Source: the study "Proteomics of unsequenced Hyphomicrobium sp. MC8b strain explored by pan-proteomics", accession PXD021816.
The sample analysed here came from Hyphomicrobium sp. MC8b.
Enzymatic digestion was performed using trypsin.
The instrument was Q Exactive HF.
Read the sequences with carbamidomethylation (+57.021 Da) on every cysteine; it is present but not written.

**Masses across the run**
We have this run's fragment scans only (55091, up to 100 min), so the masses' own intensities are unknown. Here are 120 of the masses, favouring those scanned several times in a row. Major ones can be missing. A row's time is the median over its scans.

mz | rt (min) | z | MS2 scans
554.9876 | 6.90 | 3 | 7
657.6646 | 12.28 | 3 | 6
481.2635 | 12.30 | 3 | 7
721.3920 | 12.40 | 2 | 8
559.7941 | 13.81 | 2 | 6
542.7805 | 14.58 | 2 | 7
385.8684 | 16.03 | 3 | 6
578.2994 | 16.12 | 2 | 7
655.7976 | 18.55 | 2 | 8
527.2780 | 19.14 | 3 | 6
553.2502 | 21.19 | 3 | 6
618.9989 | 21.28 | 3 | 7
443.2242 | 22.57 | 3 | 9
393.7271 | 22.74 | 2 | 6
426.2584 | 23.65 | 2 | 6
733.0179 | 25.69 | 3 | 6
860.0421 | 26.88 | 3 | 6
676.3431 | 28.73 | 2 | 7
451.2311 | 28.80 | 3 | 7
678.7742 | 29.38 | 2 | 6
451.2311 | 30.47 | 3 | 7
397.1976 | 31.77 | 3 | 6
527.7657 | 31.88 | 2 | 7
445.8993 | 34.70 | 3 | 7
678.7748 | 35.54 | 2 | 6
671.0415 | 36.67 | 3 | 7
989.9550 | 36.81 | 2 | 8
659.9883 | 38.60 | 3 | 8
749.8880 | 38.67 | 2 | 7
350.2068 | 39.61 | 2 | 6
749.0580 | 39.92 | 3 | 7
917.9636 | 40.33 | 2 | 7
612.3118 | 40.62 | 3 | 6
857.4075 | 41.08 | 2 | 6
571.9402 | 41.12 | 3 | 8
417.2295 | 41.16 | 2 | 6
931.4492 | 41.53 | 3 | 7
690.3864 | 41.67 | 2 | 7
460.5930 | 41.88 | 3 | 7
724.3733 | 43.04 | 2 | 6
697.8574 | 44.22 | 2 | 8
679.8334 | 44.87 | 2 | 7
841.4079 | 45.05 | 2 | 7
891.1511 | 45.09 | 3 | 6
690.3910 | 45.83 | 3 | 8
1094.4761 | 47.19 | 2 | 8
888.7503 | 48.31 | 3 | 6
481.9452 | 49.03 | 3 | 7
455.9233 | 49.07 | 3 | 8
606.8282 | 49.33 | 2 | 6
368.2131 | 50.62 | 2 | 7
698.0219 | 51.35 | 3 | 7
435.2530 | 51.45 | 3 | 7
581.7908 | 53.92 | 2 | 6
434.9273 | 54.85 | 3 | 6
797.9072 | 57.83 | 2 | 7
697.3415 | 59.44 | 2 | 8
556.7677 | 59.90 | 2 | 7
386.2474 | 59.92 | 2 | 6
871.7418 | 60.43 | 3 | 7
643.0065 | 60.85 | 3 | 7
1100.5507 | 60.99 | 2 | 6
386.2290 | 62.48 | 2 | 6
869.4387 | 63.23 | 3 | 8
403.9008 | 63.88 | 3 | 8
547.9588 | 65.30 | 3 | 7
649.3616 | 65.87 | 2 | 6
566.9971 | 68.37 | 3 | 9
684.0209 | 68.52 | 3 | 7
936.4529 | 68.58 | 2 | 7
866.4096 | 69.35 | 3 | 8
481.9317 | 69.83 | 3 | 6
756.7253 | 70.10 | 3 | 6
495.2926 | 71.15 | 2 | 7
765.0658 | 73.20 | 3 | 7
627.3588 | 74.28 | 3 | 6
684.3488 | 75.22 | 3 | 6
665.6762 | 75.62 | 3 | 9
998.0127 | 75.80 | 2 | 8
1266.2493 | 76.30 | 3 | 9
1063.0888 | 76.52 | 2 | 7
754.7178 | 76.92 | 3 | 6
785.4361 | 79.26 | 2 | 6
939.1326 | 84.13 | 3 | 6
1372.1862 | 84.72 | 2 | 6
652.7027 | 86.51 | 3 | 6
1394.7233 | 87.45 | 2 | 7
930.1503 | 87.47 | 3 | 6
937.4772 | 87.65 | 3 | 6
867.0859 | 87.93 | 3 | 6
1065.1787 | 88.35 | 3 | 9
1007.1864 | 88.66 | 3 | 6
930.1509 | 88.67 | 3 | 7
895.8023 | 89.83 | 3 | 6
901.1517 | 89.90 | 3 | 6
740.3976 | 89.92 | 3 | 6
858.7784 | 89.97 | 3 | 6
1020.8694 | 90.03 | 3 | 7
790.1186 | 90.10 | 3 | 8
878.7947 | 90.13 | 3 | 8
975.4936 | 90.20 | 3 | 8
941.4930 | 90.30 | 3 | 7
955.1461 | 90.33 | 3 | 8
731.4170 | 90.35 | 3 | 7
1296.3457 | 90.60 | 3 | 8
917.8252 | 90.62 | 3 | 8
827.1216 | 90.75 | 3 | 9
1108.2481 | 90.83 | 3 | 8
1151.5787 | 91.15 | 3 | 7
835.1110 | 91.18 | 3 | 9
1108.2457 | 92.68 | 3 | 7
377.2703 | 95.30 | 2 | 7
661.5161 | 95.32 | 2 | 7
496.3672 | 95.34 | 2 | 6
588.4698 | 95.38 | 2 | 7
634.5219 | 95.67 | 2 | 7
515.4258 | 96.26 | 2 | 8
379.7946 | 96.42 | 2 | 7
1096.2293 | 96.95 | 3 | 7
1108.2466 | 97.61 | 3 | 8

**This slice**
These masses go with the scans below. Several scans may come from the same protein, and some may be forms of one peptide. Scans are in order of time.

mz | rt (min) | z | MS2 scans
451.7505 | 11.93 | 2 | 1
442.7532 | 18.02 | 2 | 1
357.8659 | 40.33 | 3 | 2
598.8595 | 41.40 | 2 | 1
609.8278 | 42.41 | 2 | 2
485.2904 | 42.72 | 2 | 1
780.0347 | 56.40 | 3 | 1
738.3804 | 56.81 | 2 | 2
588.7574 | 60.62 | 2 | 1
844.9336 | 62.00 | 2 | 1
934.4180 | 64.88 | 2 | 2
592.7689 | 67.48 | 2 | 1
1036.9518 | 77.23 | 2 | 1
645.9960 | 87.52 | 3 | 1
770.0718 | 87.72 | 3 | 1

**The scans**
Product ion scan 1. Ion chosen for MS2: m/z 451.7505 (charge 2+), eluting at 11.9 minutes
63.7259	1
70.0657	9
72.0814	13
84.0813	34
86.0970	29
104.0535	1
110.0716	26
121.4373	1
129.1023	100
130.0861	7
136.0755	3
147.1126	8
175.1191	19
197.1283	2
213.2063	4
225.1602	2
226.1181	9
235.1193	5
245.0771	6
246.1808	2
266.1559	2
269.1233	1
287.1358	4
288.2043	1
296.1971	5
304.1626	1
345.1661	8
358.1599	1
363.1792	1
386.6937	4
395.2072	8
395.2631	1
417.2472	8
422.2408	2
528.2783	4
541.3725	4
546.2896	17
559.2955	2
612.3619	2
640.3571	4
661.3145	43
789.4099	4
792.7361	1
Fragment ions: 175.12 [y1+], 304.16 [y2+], 417.25 [y3+], 546.29 [y4+], 661.31 [y5+], 789.41 [y6+], 395.21 [y6++], 287.14 [y2-NH3+], 528.28 [y4-H2O+], 386.69 [y6-NH3++], 225.16 [b2-NH3+], 235.12 [b4-NH3++], 358.16 [int(DEI)], 84.08 [Imm-K-NH3], 86.10 [Imm-L/I]
Top hit: LKDEIER - 99%

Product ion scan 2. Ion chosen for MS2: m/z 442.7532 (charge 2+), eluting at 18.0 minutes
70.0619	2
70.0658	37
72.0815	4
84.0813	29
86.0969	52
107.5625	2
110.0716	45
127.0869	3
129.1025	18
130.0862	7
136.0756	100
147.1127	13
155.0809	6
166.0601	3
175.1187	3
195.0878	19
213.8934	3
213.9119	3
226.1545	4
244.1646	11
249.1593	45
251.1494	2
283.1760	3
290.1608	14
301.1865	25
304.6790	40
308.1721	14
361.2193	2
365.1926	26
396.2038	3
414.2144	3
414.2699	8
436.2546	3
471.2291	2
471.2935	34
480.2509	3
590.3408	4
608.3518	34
Fragment ions: 147.11 [y1+], 244.16 [y2+], 301.19 [y3+], 414.27 [y4+], 471.29 [y5+], 608.35 [y6+], 304.68 [y6++], 361.22 [y7++], 414.21 [b3+], 471.23 [b4+], 129.10 [y1-H2O+], 130.09 [y1-NH3+], 226.15 [y2-H2O+], 283.18 [y3-H2O+], 396.20 [b3-H2O+], 249.16 [a2+], 127.09 [int(GP-CO)], 155.08 [int(GP)], 195.09 [int(HG)], 251.15 [int(IH)], 308.17 [int(IHG)], 365.19 [int(HGIG)], 70.07 [Imm-P], 84.08 [Imm-K-NH3], 86.10 [Imm-L/I], 110.07 [Imm-H], 136.08 [Imm-Y]
Top hit: YIHGIGPK - 99%
From: Small ribosomal subunit protein uS13 (rpsM, N0B7D9, Hyphomicrobium denitrificans)

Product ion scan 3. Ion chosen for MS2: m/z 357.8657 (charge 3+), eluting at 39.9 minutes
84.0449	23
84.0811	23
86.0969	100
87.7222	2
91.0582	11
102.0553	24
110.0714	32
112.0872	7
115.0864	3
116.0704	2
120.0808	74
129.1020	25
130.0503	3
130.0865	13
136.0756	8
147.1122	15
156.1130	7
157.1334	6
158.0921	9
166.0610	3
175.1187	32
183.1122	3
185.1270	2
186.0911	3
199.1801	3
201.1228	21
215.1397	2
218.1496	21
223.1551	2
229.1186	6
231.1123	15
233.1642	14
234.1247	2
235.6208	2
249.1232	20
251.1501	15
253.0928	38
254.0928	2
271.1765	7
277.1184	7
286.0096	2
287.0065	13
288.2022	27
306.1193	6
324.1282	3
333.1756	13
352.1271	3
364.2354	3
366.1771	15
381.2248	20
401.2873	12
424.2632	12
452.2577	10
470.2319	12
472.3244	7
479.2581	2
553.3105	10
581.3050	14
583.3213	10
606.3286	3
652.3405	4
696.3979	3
Fragment ions: 147.11 [y1+], 218.15 [y2+], 333.18 [y3+], 470.23 [y4+], 235.62 [y4++], 583.32 [y5+], 696.40 [y6+], 229.12 [b2+], 129.10 [y1-H2O+], 130.09 [y1-NH3+], 201.12 [a2+], 324.13 [int(HDA)], 364.24 [int(LLH)], 366.18 [int(LHD)], 479.26 [int(LLHD)], 84.04 [Imm-E-H2O], 84.08 [Imm-K-NH3], 86.10 [Imm-L/I], 102.06 [Imm-E], 110.07 [Imm-H], 120.08 [Imm-F]
Top hit: VEFLLHDAK - 99%
From: Molybdopterin dinucleotide-binding region (HYPDE_31478, N0BCX9, Hyphomicrobium denitrificans)

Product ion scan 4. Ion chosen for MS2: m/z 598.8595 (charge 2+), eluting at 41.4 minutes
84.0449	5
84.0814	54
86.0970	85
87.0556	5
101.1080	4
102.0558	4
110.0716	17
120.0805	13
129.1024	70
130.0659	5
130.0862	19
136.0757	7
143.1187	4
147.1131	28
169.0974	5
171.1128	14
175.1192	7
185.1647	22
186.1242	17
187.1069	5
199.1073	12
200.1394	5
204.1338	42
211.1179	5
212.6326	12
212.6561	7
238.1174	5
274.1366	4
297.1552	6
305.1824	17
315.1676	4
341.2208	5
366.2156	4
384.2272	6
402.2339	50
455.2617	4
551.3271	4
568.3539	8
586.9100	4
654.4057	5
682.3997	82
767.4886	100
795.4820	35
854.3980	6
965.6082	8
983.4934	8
Fragment ions: 147.11 [y1+], 204.13 [y2+], 305.18 [y3+], 402.23 [y4+], 568.35 [b6+], 682.40 [b7+], 795.48 [b8+], 129.10 [y1-H2O+], 130.09 [y1-NH3+], 186.12 [y2-H2O+], 187.11 [y2-NH3+], 384.23 [y4-H2O+], 211.12 [b2-NH3+], 551.33 [b6-NH3+], 654.41 [a7+], 767.49 [a8+], 171.11 [int(PT-CO)], 199.11 [int(PT)], 84.08 [Imm-K-NH3], 86.10 [Imm-L/I], 87.06 [Imm-N], 101.11 [Imm-K]
Top hit: ARIAGVNIPTGK - 98%
From: Small ribosomal subunit protein uS13 (rpsM, N0B7D9, Hyphomicrobium denitrificans)

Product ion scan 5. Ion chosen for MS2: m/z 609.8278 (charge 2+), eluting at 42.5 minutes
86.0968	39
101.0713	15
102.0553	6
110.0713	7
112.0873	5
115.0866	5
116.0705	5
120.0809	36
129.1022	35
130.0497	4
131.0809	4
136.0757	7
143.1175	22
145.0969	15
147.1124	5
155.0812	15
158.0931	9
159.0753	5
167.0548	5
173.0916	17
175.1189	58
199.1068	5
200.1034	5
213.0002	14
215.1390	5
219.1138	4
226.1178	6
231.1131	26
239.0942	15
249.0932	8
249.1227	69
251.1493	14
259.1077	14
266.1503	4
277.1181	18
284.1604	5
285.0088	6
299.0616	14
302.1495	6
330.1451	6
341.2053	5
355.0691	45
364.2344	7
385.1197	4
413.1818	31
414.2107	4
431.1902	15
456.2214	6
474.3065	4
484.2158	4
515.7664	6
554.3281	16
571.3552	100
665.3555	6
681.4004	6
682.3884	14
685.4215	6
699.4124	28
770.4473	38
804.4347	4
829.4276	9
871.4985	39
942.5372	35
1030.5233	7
Fragment ions: 175.12 [y1+], 474.31 [y4+], 571.36 [y5+], 699.41 [y6+], 770.45 [y7+], 871.50 [y8+], 942.54 [y9+], 277.12 [b2+], 158.09 [y1-NH3+], 554.33 [y5-NH3+], 681.40 [y6-H2O+], 682.39 [y6-NH3+], 341.21 [y6-H2O++], 259.11 [b2-H2O+], 330.15 [b3-H2O+], 431.19 [b4-H2O+], 102.06 [a1+], 249.12 [a2+], 145.10 [int(AT-CO)], 155.08 [int(AT-H2O)], 173.09 [int(AT)], 200.10 [int(AQ)], 219.11 [int(FA)], 226.12 [int(QP)], 266.15 [int(PSV-H2O)], 284.16 [int(PSV)], 86.10 [Imm-L/I], 101.07 [Imm-Q], 112.09 [Imm-R-NH3], 120.08 [Imm-F]
Top hit: EFATAQPSVIR - 99%
From: Molybdopterin dinucleotide-binding region (HYPDE_31478, N0BCX9, Hyphomicrobium denitrificans)

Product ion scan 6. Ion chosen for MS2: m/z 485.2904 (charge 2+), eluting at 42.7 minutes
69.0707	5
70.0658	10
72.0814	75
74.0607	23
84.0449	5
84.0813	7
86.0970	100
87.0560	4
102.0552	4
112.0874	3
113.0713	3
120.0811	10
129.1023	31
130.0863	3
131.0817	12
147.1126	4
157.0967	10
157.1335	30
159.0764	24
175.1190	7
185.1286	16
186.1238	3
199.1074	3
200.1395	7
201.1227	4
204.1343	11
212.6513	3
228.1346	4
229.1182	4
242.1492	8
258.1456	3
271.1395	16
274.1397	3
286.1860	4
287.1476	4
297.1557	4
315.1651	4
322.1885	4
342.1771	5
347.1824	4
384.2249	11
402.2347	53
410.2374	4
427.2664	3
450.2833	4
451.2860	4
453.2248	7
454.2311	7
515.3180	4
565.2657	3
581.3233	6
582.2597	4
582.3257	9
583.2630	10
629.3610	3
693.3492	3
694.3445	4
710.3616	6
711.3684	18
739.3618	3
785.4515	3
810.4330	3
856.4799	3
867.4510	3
Relative to scan 4, this peptide measures about 227.14 Da lighter. Recurring here: scan 4's y1+, y2+ and y4+.
Fragment ions: 147.11 [y1+], 204.13 [y2+], 402.23 [y4+], 515.32 [y5+], 629.36 [y6+], 785.45 [y8+], 856.48 [y9+], 185.13 [b2+], 242.15 [b3+], 129.10 [y1-H2O+], 130.09 [y1-NH3+], 186.12 [y2-H2O+], 384.22 [y4-H2O+], 157.13 [a2+], 131.08 [int(TG-CO)], 157.10 [int(GV)], 159.08 [int(TG)], 199.11 [int(PT)], 200.14 [int(NI-CO)], 228.13 [int(NI)], 271.14 [int(GVN)], 342.18 [int(AGVN)], 70.07 [Imm-P], 72.08 [Imm-V], 74.06 [Imm-T], 84.08 [Imm-K-NH3], 86.10 [Imm-L/I], 87.06 [Imm-N]
Top hit: IAGVNIPTGK - 99%
From: Small ribosomal subunit protein uS13 (rpsM, N0B7D9, Hyphomicrobium denitrificans)

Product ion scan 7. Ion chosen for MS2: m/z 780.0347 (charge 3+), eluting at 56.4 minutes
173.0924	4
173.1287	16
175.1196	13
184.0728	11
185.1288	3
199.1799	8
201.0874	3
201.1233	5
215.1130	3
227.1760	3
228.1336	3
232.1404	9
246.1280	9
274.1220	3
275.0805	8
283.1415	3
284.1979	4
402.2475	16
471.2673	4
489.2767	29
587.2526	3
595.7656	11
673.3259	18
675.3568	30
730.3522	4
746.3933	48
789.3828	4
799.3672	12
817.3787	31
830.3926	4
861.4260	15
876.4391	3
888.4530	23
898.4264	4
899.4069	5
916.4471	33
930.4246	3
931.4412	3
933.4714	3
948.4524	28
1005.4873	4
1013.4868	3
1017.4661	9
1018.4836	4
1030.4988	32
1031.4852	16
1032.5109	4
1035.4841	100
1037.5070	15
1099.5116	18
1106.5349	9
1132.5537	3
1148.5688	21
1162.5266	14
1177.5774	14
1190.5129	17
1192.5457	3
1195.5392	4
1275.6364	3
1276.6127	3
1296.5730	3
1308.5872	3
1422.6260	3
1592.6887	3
Fragment ions: 175.12 [y1+], 232.14 [y2+], 402.25 [y4+], 675.36 [y6+], 746.39 [y7+], 861.43 [y8+], 948.45 [y9+], 1035.48 [y10+], 1148.57 [y11+], 1308.59 [y12+], 1422.63 [y13+], 201.12 [b2+], 471.27 [b4+], 673.33 [b6+], 730.35 [b7+], 817.38 [b8+], 916.45 [b9+], 1030.50 [b10+], 1190.51 [b11+], 595.77 [b11++], 1592.69 [b15+], 215.11 [y2-NH3+], 931.44 [y9-NH3+], 1017.47 [y10-H2O+], 799.37 [b8-H2O+], 898.43 [b9-H2O+], 899.41 [b9-NH3+], 587.25 [b11-NH3++], 173.13 [a2+], 789.38 [a8+], 888.45 [a9+], 1162.53 [a11+], 185.13 [int(AL)], 228.13 [int(LN)], 246.13 [int(CI-CO)], 274.12 [int(CI)], 275.08 [int(NC)]
Top hit: SLNRSDGSVNCISSDALCGLGR - 99%
From: Molybdopterin dinucleotide-binding region (HYPDE_31478, N0BCX9, Hyphomicrobium denitrificans)

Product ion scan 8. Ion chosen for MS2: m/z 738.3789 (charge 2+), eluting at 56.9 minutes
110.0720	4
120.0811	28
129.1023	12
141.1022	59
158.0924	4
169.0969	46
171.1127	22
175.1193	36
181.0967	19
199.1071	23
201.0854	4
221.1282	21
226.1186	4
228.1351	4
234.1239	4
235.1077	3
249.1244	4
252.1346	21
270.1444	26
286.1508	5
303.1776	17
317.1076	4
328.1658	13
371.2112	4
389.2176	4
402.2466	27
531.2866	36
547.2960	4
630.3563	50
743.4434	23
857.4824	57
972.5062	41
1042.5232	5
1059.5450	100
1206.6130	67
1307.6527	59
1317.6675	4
Fragment ions: 175.12 [y1+], 303.18 [y2+], 402.25 [y3+], 531.29 [y4+], 630.36 [y5+], 743.44 [y6+], 857.48 [y7+], 972.51 [y8+], 1059.55 [y9+], 1206.61 [y10+], 1307.65 [y11+], 169.10 [b2+], 270.14 [b3+], 158.09 [y1-NH3+], 286.15 [y2-NH3+], 1042.52 [y9-NH3+], 252.13 [b3-H2O+], 141.10 [a2+], 171.11 [int(PT-CO)], 181.10 [int(PT-H2O)], 199.11 [int(PT)], 221.13 [int(TF-CO)], 228.14 [int(NL)], 235.11 [int(FS)], 249.12 [int(TF)], 317.11 [int(SDN)], 120.08 [Imm-F]
Top hit: APTFSDNLVEVQR - 99%
From: Molybdopterin dinucleotide-binding region (HYPDE_31478, N0BCX9, Hyphomicrobium denitrificans)

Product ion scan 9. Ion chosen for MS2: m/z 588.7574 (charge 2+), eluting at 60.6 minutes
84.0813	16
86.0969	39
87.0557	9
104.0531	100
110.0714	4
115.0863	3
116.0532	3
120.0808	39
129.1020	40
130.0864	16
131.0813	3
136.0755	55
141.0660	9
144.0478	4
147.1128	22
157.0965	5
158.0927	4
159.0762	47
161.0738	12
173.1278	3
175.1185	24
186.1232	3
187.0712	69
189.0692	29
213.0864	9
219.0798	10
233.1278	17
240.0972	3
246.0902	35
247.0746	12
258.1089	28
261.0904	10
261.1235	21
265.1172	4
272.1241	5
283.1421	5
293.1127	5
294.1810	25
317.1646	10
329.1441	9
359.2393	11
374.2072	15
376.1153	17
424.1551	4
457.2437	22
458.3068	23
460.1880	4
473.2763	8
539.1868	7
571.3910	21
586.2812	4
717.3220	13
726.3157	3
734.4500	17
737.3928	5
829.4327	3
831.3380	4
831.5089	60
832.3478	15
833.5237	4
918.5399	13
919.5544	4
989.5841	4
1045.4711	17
Fragment ions: 147.11 [y1+], 294.18 [y2+], 457.24 [y3+], 586.28 [y4+], 717.32 [y5+], 832.35 [y6+], 1045.47 [y9+], 189.07 [b2+], 246.09 [b3+], 460.19 [b5+], 129.10 [y1-H2O+], 130.09 [y1-NH3+], 161.07 [a2+], 272.12 [int(GVD)], 329.14 [int(GGVD)], 376.12 [int(DME)], 424.16 [int(MEY)], 84.08 [Imm-K-NH3], 104.05 [Imm-M], 120.08 [Imm-F], 136.08 [Imm-Y]
Top hit: MGGVDMEYFK - 99%
From: a variant or close relative of Molybdopterin dinucleotide-binding region (HYPDE_31478, N0BCX9, Hyphomicrobium denitrificans)

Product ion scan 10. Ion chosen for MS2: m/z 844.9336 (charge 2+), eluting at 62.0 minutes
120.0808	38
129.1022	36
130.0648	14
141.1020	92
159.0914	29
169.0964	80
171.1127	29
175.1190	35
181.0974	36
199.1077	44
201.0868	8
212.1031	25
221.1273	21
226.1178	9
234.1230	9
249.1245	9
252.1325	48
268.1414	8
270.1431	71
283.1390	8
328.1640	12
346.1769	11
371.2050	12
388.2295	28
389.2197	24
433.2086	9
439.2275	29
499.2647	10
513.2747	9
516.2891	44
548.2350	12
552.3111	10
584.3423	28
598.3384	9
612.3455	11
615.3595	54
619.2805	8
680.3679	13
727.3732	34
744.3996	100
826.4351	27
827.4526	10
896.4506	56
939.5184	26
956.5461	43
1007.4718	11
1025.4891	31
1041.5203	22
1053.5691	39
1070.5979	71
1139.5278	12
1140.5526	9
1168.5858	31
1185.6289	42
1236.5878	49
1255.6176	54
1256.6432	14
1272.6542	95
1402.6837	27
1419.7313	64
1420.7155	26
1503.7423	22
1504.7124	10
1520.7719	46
Compared with scan 8, the neutral mass is about 213.11 Da heavier. Recurring here: scan 8's b2+ and b3+. Shifted by that mass: scan 8's y1+ to 388.23 (y3+ here), y2+ to 516.29 (y4+ here), y3+ to 615.36 (y5+ here), y4+ to 744.40 (y6+ here), y6+ to 956.55 (y8+ here).
Fragment ions: 388.23 [y3+], 516.29 [y4+], 615.36 [y5+], 744.40 [y6+], 956.55 [y8+], 1070.60 [y9+], 1185.63 [y10+], 1272.65 [y11+], 1419.73 [y12+], 1520.77 [y13+], 169.10 [b2+], 270.14 [b3+], 619.28 [b6+], 371.21 [y3-NH3+], 499.26 [y4-NH3+], 598.34 [y5-NH3+], 727.37 [y6-NH3+], 826.44 [y7-NH3+], 939.52 [y8-NH3+], 1053.57 [y9-NH3+], 1168.59 [y10-NH3+], 1255.62 [y11-NH3+], 1402.68 [y12-NH3+], 1503.74 [y13-NH3+], 252.13 [b3-H2O+], 141.10 [a2+], 171.11 [int(PT-CO)], 181.10 [int(PT-H2O)], 199.11 [int(PT)], 221.13 [int(TF-CO)], 249.12 [int(TF)], 328.16 [int(PTF-H2O)], 346.18 [int(PTF)], 433.21 [int(PTFS)], 513.27 [int(EVQR)], 548.24 [int(PTFSD)], 120.08 [Imm-F]
Top hit: APTFSDNLVEVQRVN - 99%
From: Molybdopterin dinucleotide-binding region (HYPDE_31478, N0BCX9, Hyphomicrobium denitrificans)
Looks chimeric with: GDKVAIIWEGDNPNESEQITYR/3 at m/z 845.41, with 175.12 [y1+], 439.23 [y3+], 552.31 [y4+], 584.34 [b6+], 680.37 [y5+], 896.45 [y7+], 1025.49 [y8+], 1139.53 [y9+], 1236.59 [y10+]

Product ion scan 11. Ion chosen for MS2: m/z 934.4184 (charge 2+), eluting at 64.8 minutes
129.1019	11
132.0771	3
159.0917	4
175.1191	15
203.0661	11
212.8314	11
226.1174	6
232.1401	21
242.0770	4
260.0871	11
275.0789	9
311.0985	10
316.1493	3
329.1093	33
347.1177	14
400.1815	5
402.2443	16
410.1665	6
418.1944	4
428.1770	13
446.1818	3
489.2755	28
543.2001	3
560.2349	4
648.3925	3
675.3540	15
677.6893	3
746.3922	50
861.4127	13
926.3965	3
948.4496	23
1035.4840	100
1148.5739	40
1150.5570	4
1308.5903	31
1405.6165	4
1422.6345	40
Compared with scan 7, the neutral mass is about 470.26 Da lighter. Shared peaks include scan 7's y6+, y7+, y8+, y9+, y10+, y11+, y12+ and y13+. Shifted by that mass: that scan's b6+ to 203.07 (b2+ here), b7+ to 260.09 (b3+ here), b8+ to 347.12 (b4+ here), b9+ to 446.18 (b5+ here), b10+ to 560.23 (b6+ here).
Fragment ions: 175.12 [y1+], 232.14 [y2+], 402.24 [y4+], 675.35 [y6+], 746.39 [y7+], 861.41 [y8+], 948.45 [y9+], 1035.48 [y10+], 1148.57 [y11+], 1308.59 [y12+], 1422.63 [y13+], 203.07 [b2+], 260.09 [b3+], 347.12 [b4+], 446.18 [b5+], 560.23 [b6+], 1405.62 [y13-NH3+], 242.08 [b3-H2O+], 329.11 [b4-H2O+], 428.18 [b5-H2O+], 543.20 [b6-NH3+], 418.19 [a5+], 275.08 [int(NC)]
Top hit: SDGSVNCISSDALCGLGR - 99%
From: Molybdopterin dinucleotide-binding region (HYPDE_31478, N0BCX9, Hyphomicrobium denitrificans)

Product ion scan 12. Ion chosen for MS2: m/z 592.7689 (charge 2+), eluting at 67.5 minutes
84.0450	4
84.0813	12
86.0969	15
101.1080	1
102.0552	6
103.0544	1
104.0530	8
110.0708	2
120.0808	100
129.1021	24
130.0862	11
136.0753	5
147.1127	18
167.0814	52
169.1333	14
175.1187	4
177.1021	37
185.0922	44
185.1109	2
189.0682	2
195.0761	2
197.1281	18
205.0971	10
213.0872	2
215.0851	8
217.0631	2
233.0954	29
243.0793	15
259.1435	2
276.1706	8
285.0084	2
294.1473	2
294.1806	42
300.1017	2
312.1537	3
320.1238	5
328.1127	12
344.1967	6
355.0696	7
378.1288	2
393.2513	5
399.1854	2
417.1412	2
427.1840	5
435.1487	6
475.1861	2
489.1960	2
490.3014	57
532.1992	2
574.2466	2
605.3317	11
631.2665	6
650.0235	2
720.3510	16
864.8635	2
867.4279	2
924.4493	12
Fragment ions: 147.11 [y1+], 294.18 [y2+], 393.25 [y3+], 490.30 [y4+], 605.33 [y5+], 720.35 [y6+], 867.43 [y7+], 924.45 [y8+], 129.10 [y1-H2O+], 130.09 [y1-NH3+], 276.17 [y2-H2O+], 243.08 [b2-H2O+], 300.10 [b3-H2O+], 102.06 [a1+], 233.10 [a2+], 169.13 [int(PV-CO)], 177.10 [int(GF-CO)], 185.09 [int(DP-CO)], 189.07 [int(MG)], 197.13 [int(PV)], 205.10 [int(GF)], 213.09 [int(DP)], 312.15 [int(DPV)], 320.12 [int(GFD)], 328.11 [int(DDP)], 344.20 [int(PVF)], 378.13 [int(FDD)], 427.18 [int(DDPV)], 435.15 [int(GFDD)], 475.19 [int(FDDP)], 84.05 [Imm-E-H2O], 84.08 [Imm-K-NH3], 101.11 [Imm-K], 104.05 [Imm-M], 120.08 [Imm-F]
Top hit: EMGFDDPVFK - 99%
From: Molybdopterin dinucleotide-binding region (HYPDE_31478, N0BCX9, Hyphomicrobium denitrificans)

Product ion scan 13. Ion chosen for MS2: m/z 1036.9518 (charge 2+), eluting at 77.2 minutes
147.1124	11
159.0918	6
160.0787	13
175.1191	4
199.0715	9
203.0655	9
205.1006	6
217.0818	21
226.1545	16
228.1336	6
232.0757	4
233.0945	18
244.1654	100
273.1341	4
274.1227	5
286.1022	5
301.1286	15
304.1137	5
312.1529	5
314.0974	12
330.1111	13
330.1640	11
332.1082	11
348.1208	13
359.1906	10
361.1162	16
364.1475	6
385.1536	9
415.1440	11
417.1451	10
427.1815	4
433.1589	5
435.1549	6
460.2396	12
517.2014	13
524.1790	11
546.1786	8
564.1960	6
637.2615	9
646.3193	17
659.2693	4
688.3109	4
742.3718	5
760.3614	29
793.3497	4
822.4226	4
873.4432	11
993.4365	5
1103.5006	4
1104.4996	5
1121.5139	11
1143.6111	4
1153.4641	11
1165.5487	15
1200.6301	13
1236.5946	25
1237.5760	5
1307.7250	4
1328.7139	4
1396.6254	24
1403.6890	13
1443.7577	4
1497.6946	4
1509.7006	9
Fragment ions: 147.11 [y1+], 244.17 [y2+], 359.19 [y3+], 460.24 [y4+], 646.32 [y5+], 760.36 [y6+], 873.44 [y7+], 1165.55 [y9+], 1236.59 [y10+], 1396.63 [y11+], 1509.70 [y12+], 233.09 [b2+], 348.12 [b3+], 435.15 [b4+], 564.20 [b5+], 226.15 [y2-H2O+], 330.11 [b3-H2O+], 417.15 [b4-H2O+], 659.27 [b6-H2O+], 205.10 [a2+], 199.07 [int(TD-H2O)], 203.07 [int(DS)], 217.08 [int(TD)], 228.13 [int(IN)], 232.08 [int(CA)], 273.13 [int(NW-CO)], 274.12 [int(LC)], 286.10 [int(TDS-H2O)], 301.13 [int(NW)], 304.11 [int(TDS)], 312.15 [int(SEL-H2O)], 314.10 [int(DSE-H2O)], 330.16 [int(SEL)], 332.11 [int(DSE)], 361.12 [int(CAE)], 364.15 [int(AEY)], 433.16 [int(TDSE)], 517.20 [int(NWTD)], 524.18 [int(CAEY)], 159.09 [Imm-W]
Top hit: MTDSELCAEYINWTDPK - 99%
From: a variant or close relative of Molybdopterin dinucleotide-binding region (HYPDE_31478, N0BCX9, Hyphomicrobium denitrificans)

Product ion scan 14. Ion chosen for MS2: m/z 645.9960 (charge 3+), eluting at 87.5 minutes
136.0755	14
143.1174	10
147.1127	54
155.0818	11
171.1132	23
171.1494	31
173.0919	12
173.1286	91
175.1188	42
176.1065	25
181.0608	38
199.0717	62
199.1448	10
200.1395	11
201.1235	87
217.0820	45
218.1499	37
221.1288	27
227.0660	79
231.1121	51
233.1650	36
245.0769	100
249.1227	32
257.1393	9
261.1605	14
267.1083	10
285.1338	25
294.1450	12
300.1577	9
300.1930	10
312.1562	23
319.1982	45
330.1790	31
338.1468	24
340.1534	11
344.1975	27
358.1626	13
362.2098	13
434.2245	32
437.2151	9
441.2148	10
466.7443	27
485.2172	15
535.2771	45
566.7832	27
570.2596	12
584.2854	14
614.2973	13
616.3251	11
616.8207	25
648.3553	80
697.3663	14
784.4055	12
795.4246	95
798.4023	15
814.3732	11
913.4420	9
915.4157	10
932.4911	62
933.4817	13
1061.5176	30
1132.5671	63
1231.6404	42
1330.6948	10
Fragment ions: 147.11 [y1+], 218.15 [y2+], 319.20 [y3+], 434.22 [y4+], 535.28 [y5+], 648.36 [y6+], 795.42 [y7+], 932.49 [y8+], 466.74 [y8++], 1061.52 [y9+], 1132.57 [y10+], 566.78 [y10++], 1231.64 [y11+], 616.33 [y11++], 1330.69 [y12+], 245.08 [b2+], 358.16 [b3+], 200.14 [y2-H2O+], 201.12 [y2-NH3+], 227.07 [b2-H2O+], 340.15 [b3-H2O+], 217.08 [a2+], 143.12 [int(VA-CO)], 155.08 [int(TA-H2O)], 171.11 [int(VA)], 171.15 [int(VV-CO)], 173.09 [int(TA)], 199.14 [int(VV)], 221.13 [int(FT-CO)], 231.11 [int(FT-H2O)], 233.17 [int(LF-CO)], 249.12 [int(FT)], 257.14 [int(HF-CO)], 261.16 [int(LF)], 267.11 [int(EH)], 285.13 [int(HF)], 300.16 [int(VAE)], 300.19 [int(TVV)], 338.15 [int(AEH)], 344.20 [int(LFT-H2O)], 362.21 [int(LFT)], 437.22 [int(VAEH)], 485.22 [int(AEHF)]
Top hit: EDLFTVVAEHFITDTAK - 50%; or EDLFTVVAEHFLTDTAK - 50%
I/L variants: identical fragment masses.
From: a variant or close relative of Molybdopterin dinucleotide-binding region (HYPDE_31478, N0BCX9, Hyphomicrobium denitrificans)

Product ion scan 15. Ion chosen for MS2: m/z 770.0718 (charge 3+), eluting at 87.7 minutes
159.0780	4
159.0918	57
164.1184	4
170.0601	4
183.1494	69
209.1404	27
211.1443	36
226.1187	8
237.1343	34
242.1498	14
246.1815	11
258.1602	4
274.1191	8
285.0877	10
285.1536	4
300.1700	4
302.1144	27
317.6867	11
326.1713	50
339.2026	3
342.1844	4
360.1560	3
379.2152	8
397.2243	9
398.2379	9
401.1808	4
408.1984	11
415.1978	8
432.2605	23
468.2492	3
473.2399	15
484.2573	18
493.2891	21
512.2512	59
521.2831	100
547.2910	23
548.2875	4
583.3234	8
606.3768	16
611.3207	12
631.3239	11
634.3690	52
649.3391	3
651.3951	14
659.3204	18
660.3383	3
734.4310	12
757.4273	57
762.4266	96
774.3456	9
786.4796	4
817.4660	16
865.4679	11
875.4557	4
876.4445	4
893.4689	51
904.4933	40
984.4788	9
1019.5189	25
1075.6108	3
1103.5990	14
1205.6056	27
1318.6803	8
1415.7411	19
Fragment ions: no ion series assigned
Top hit: unassigned

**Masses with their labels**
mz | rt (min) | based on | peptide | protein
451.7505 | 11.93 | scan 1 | LKDEIER | -
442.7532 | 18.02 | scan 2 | YIHGIGPK | rpsM
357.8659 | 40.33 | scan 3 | VEFLLHDAK | Molybdopterin dinucleotide-binding region (N0BCX9)
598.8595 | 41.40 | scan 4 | ARIAGVNIPTGK | rpsM
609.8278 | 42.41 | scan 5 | EFATAQPSVIR | Molybdopterin dinucleotide-binding region (N0BCX9)
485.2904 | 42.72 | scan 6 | IAGVNIPTGK | rpsM
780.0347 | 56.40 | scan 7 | SLNRSDGSVNCISSDALCGLGR | Molybdopterin dinucleotide-binding region (N0BCX9)
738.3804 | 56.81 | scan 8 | APTFSDNLVEVQR | Molybdopterin dinucleotide-binding region (N0BCX9)
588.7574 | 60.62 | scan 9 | MGGVDMEYFK | a variant or close relative of Molybdopterin dinucleotide-binding region (N0BCX9)
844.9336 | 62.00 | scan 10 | APTFSDNLVEVQRVN | Molybdopterin dinucleotide-binding region (N0BCX9)
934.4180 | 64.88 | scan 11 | SDGSVNCISSDALCGLGR | Molybdopterin dinucleotide-binding region (N0BCX9)
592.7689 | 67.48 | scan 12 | EMGFDDPVFK | Molybdopterin dinucleotide-binding region (N0BCX9)
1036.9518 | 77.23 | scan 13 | MTDSELCAEYINWTDPK | a variant or close relative of Molybdopterin dinucleotide-binding region (N0BCX9)
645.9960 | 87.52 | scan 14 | EDLFTVVAEHFITDTAK (I or L uncertain) | a variant or close relative of Molybdopterin dinucleotide-binding region (N0BCX9)
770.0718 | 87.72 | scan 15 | unassigned | -

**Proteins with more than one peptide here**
- Scans 2, 4 and 6: 3 peptides of Small ribosomal subunit protein uS13 (rpsM, N0B7D9, Hyphomicrobium denitrificans). These scans cover residues 2-13 and 21-28 of its 125 residues.
- Scans 3, 5, 7, 8, 9, 10, 11, 12, 13 and 14: 10 peptides of Molybdopterin dinucleotide-binding region (HYPDE_31478, N0BCX9, Hyphomicrobium denitrificans) or of its close relatives.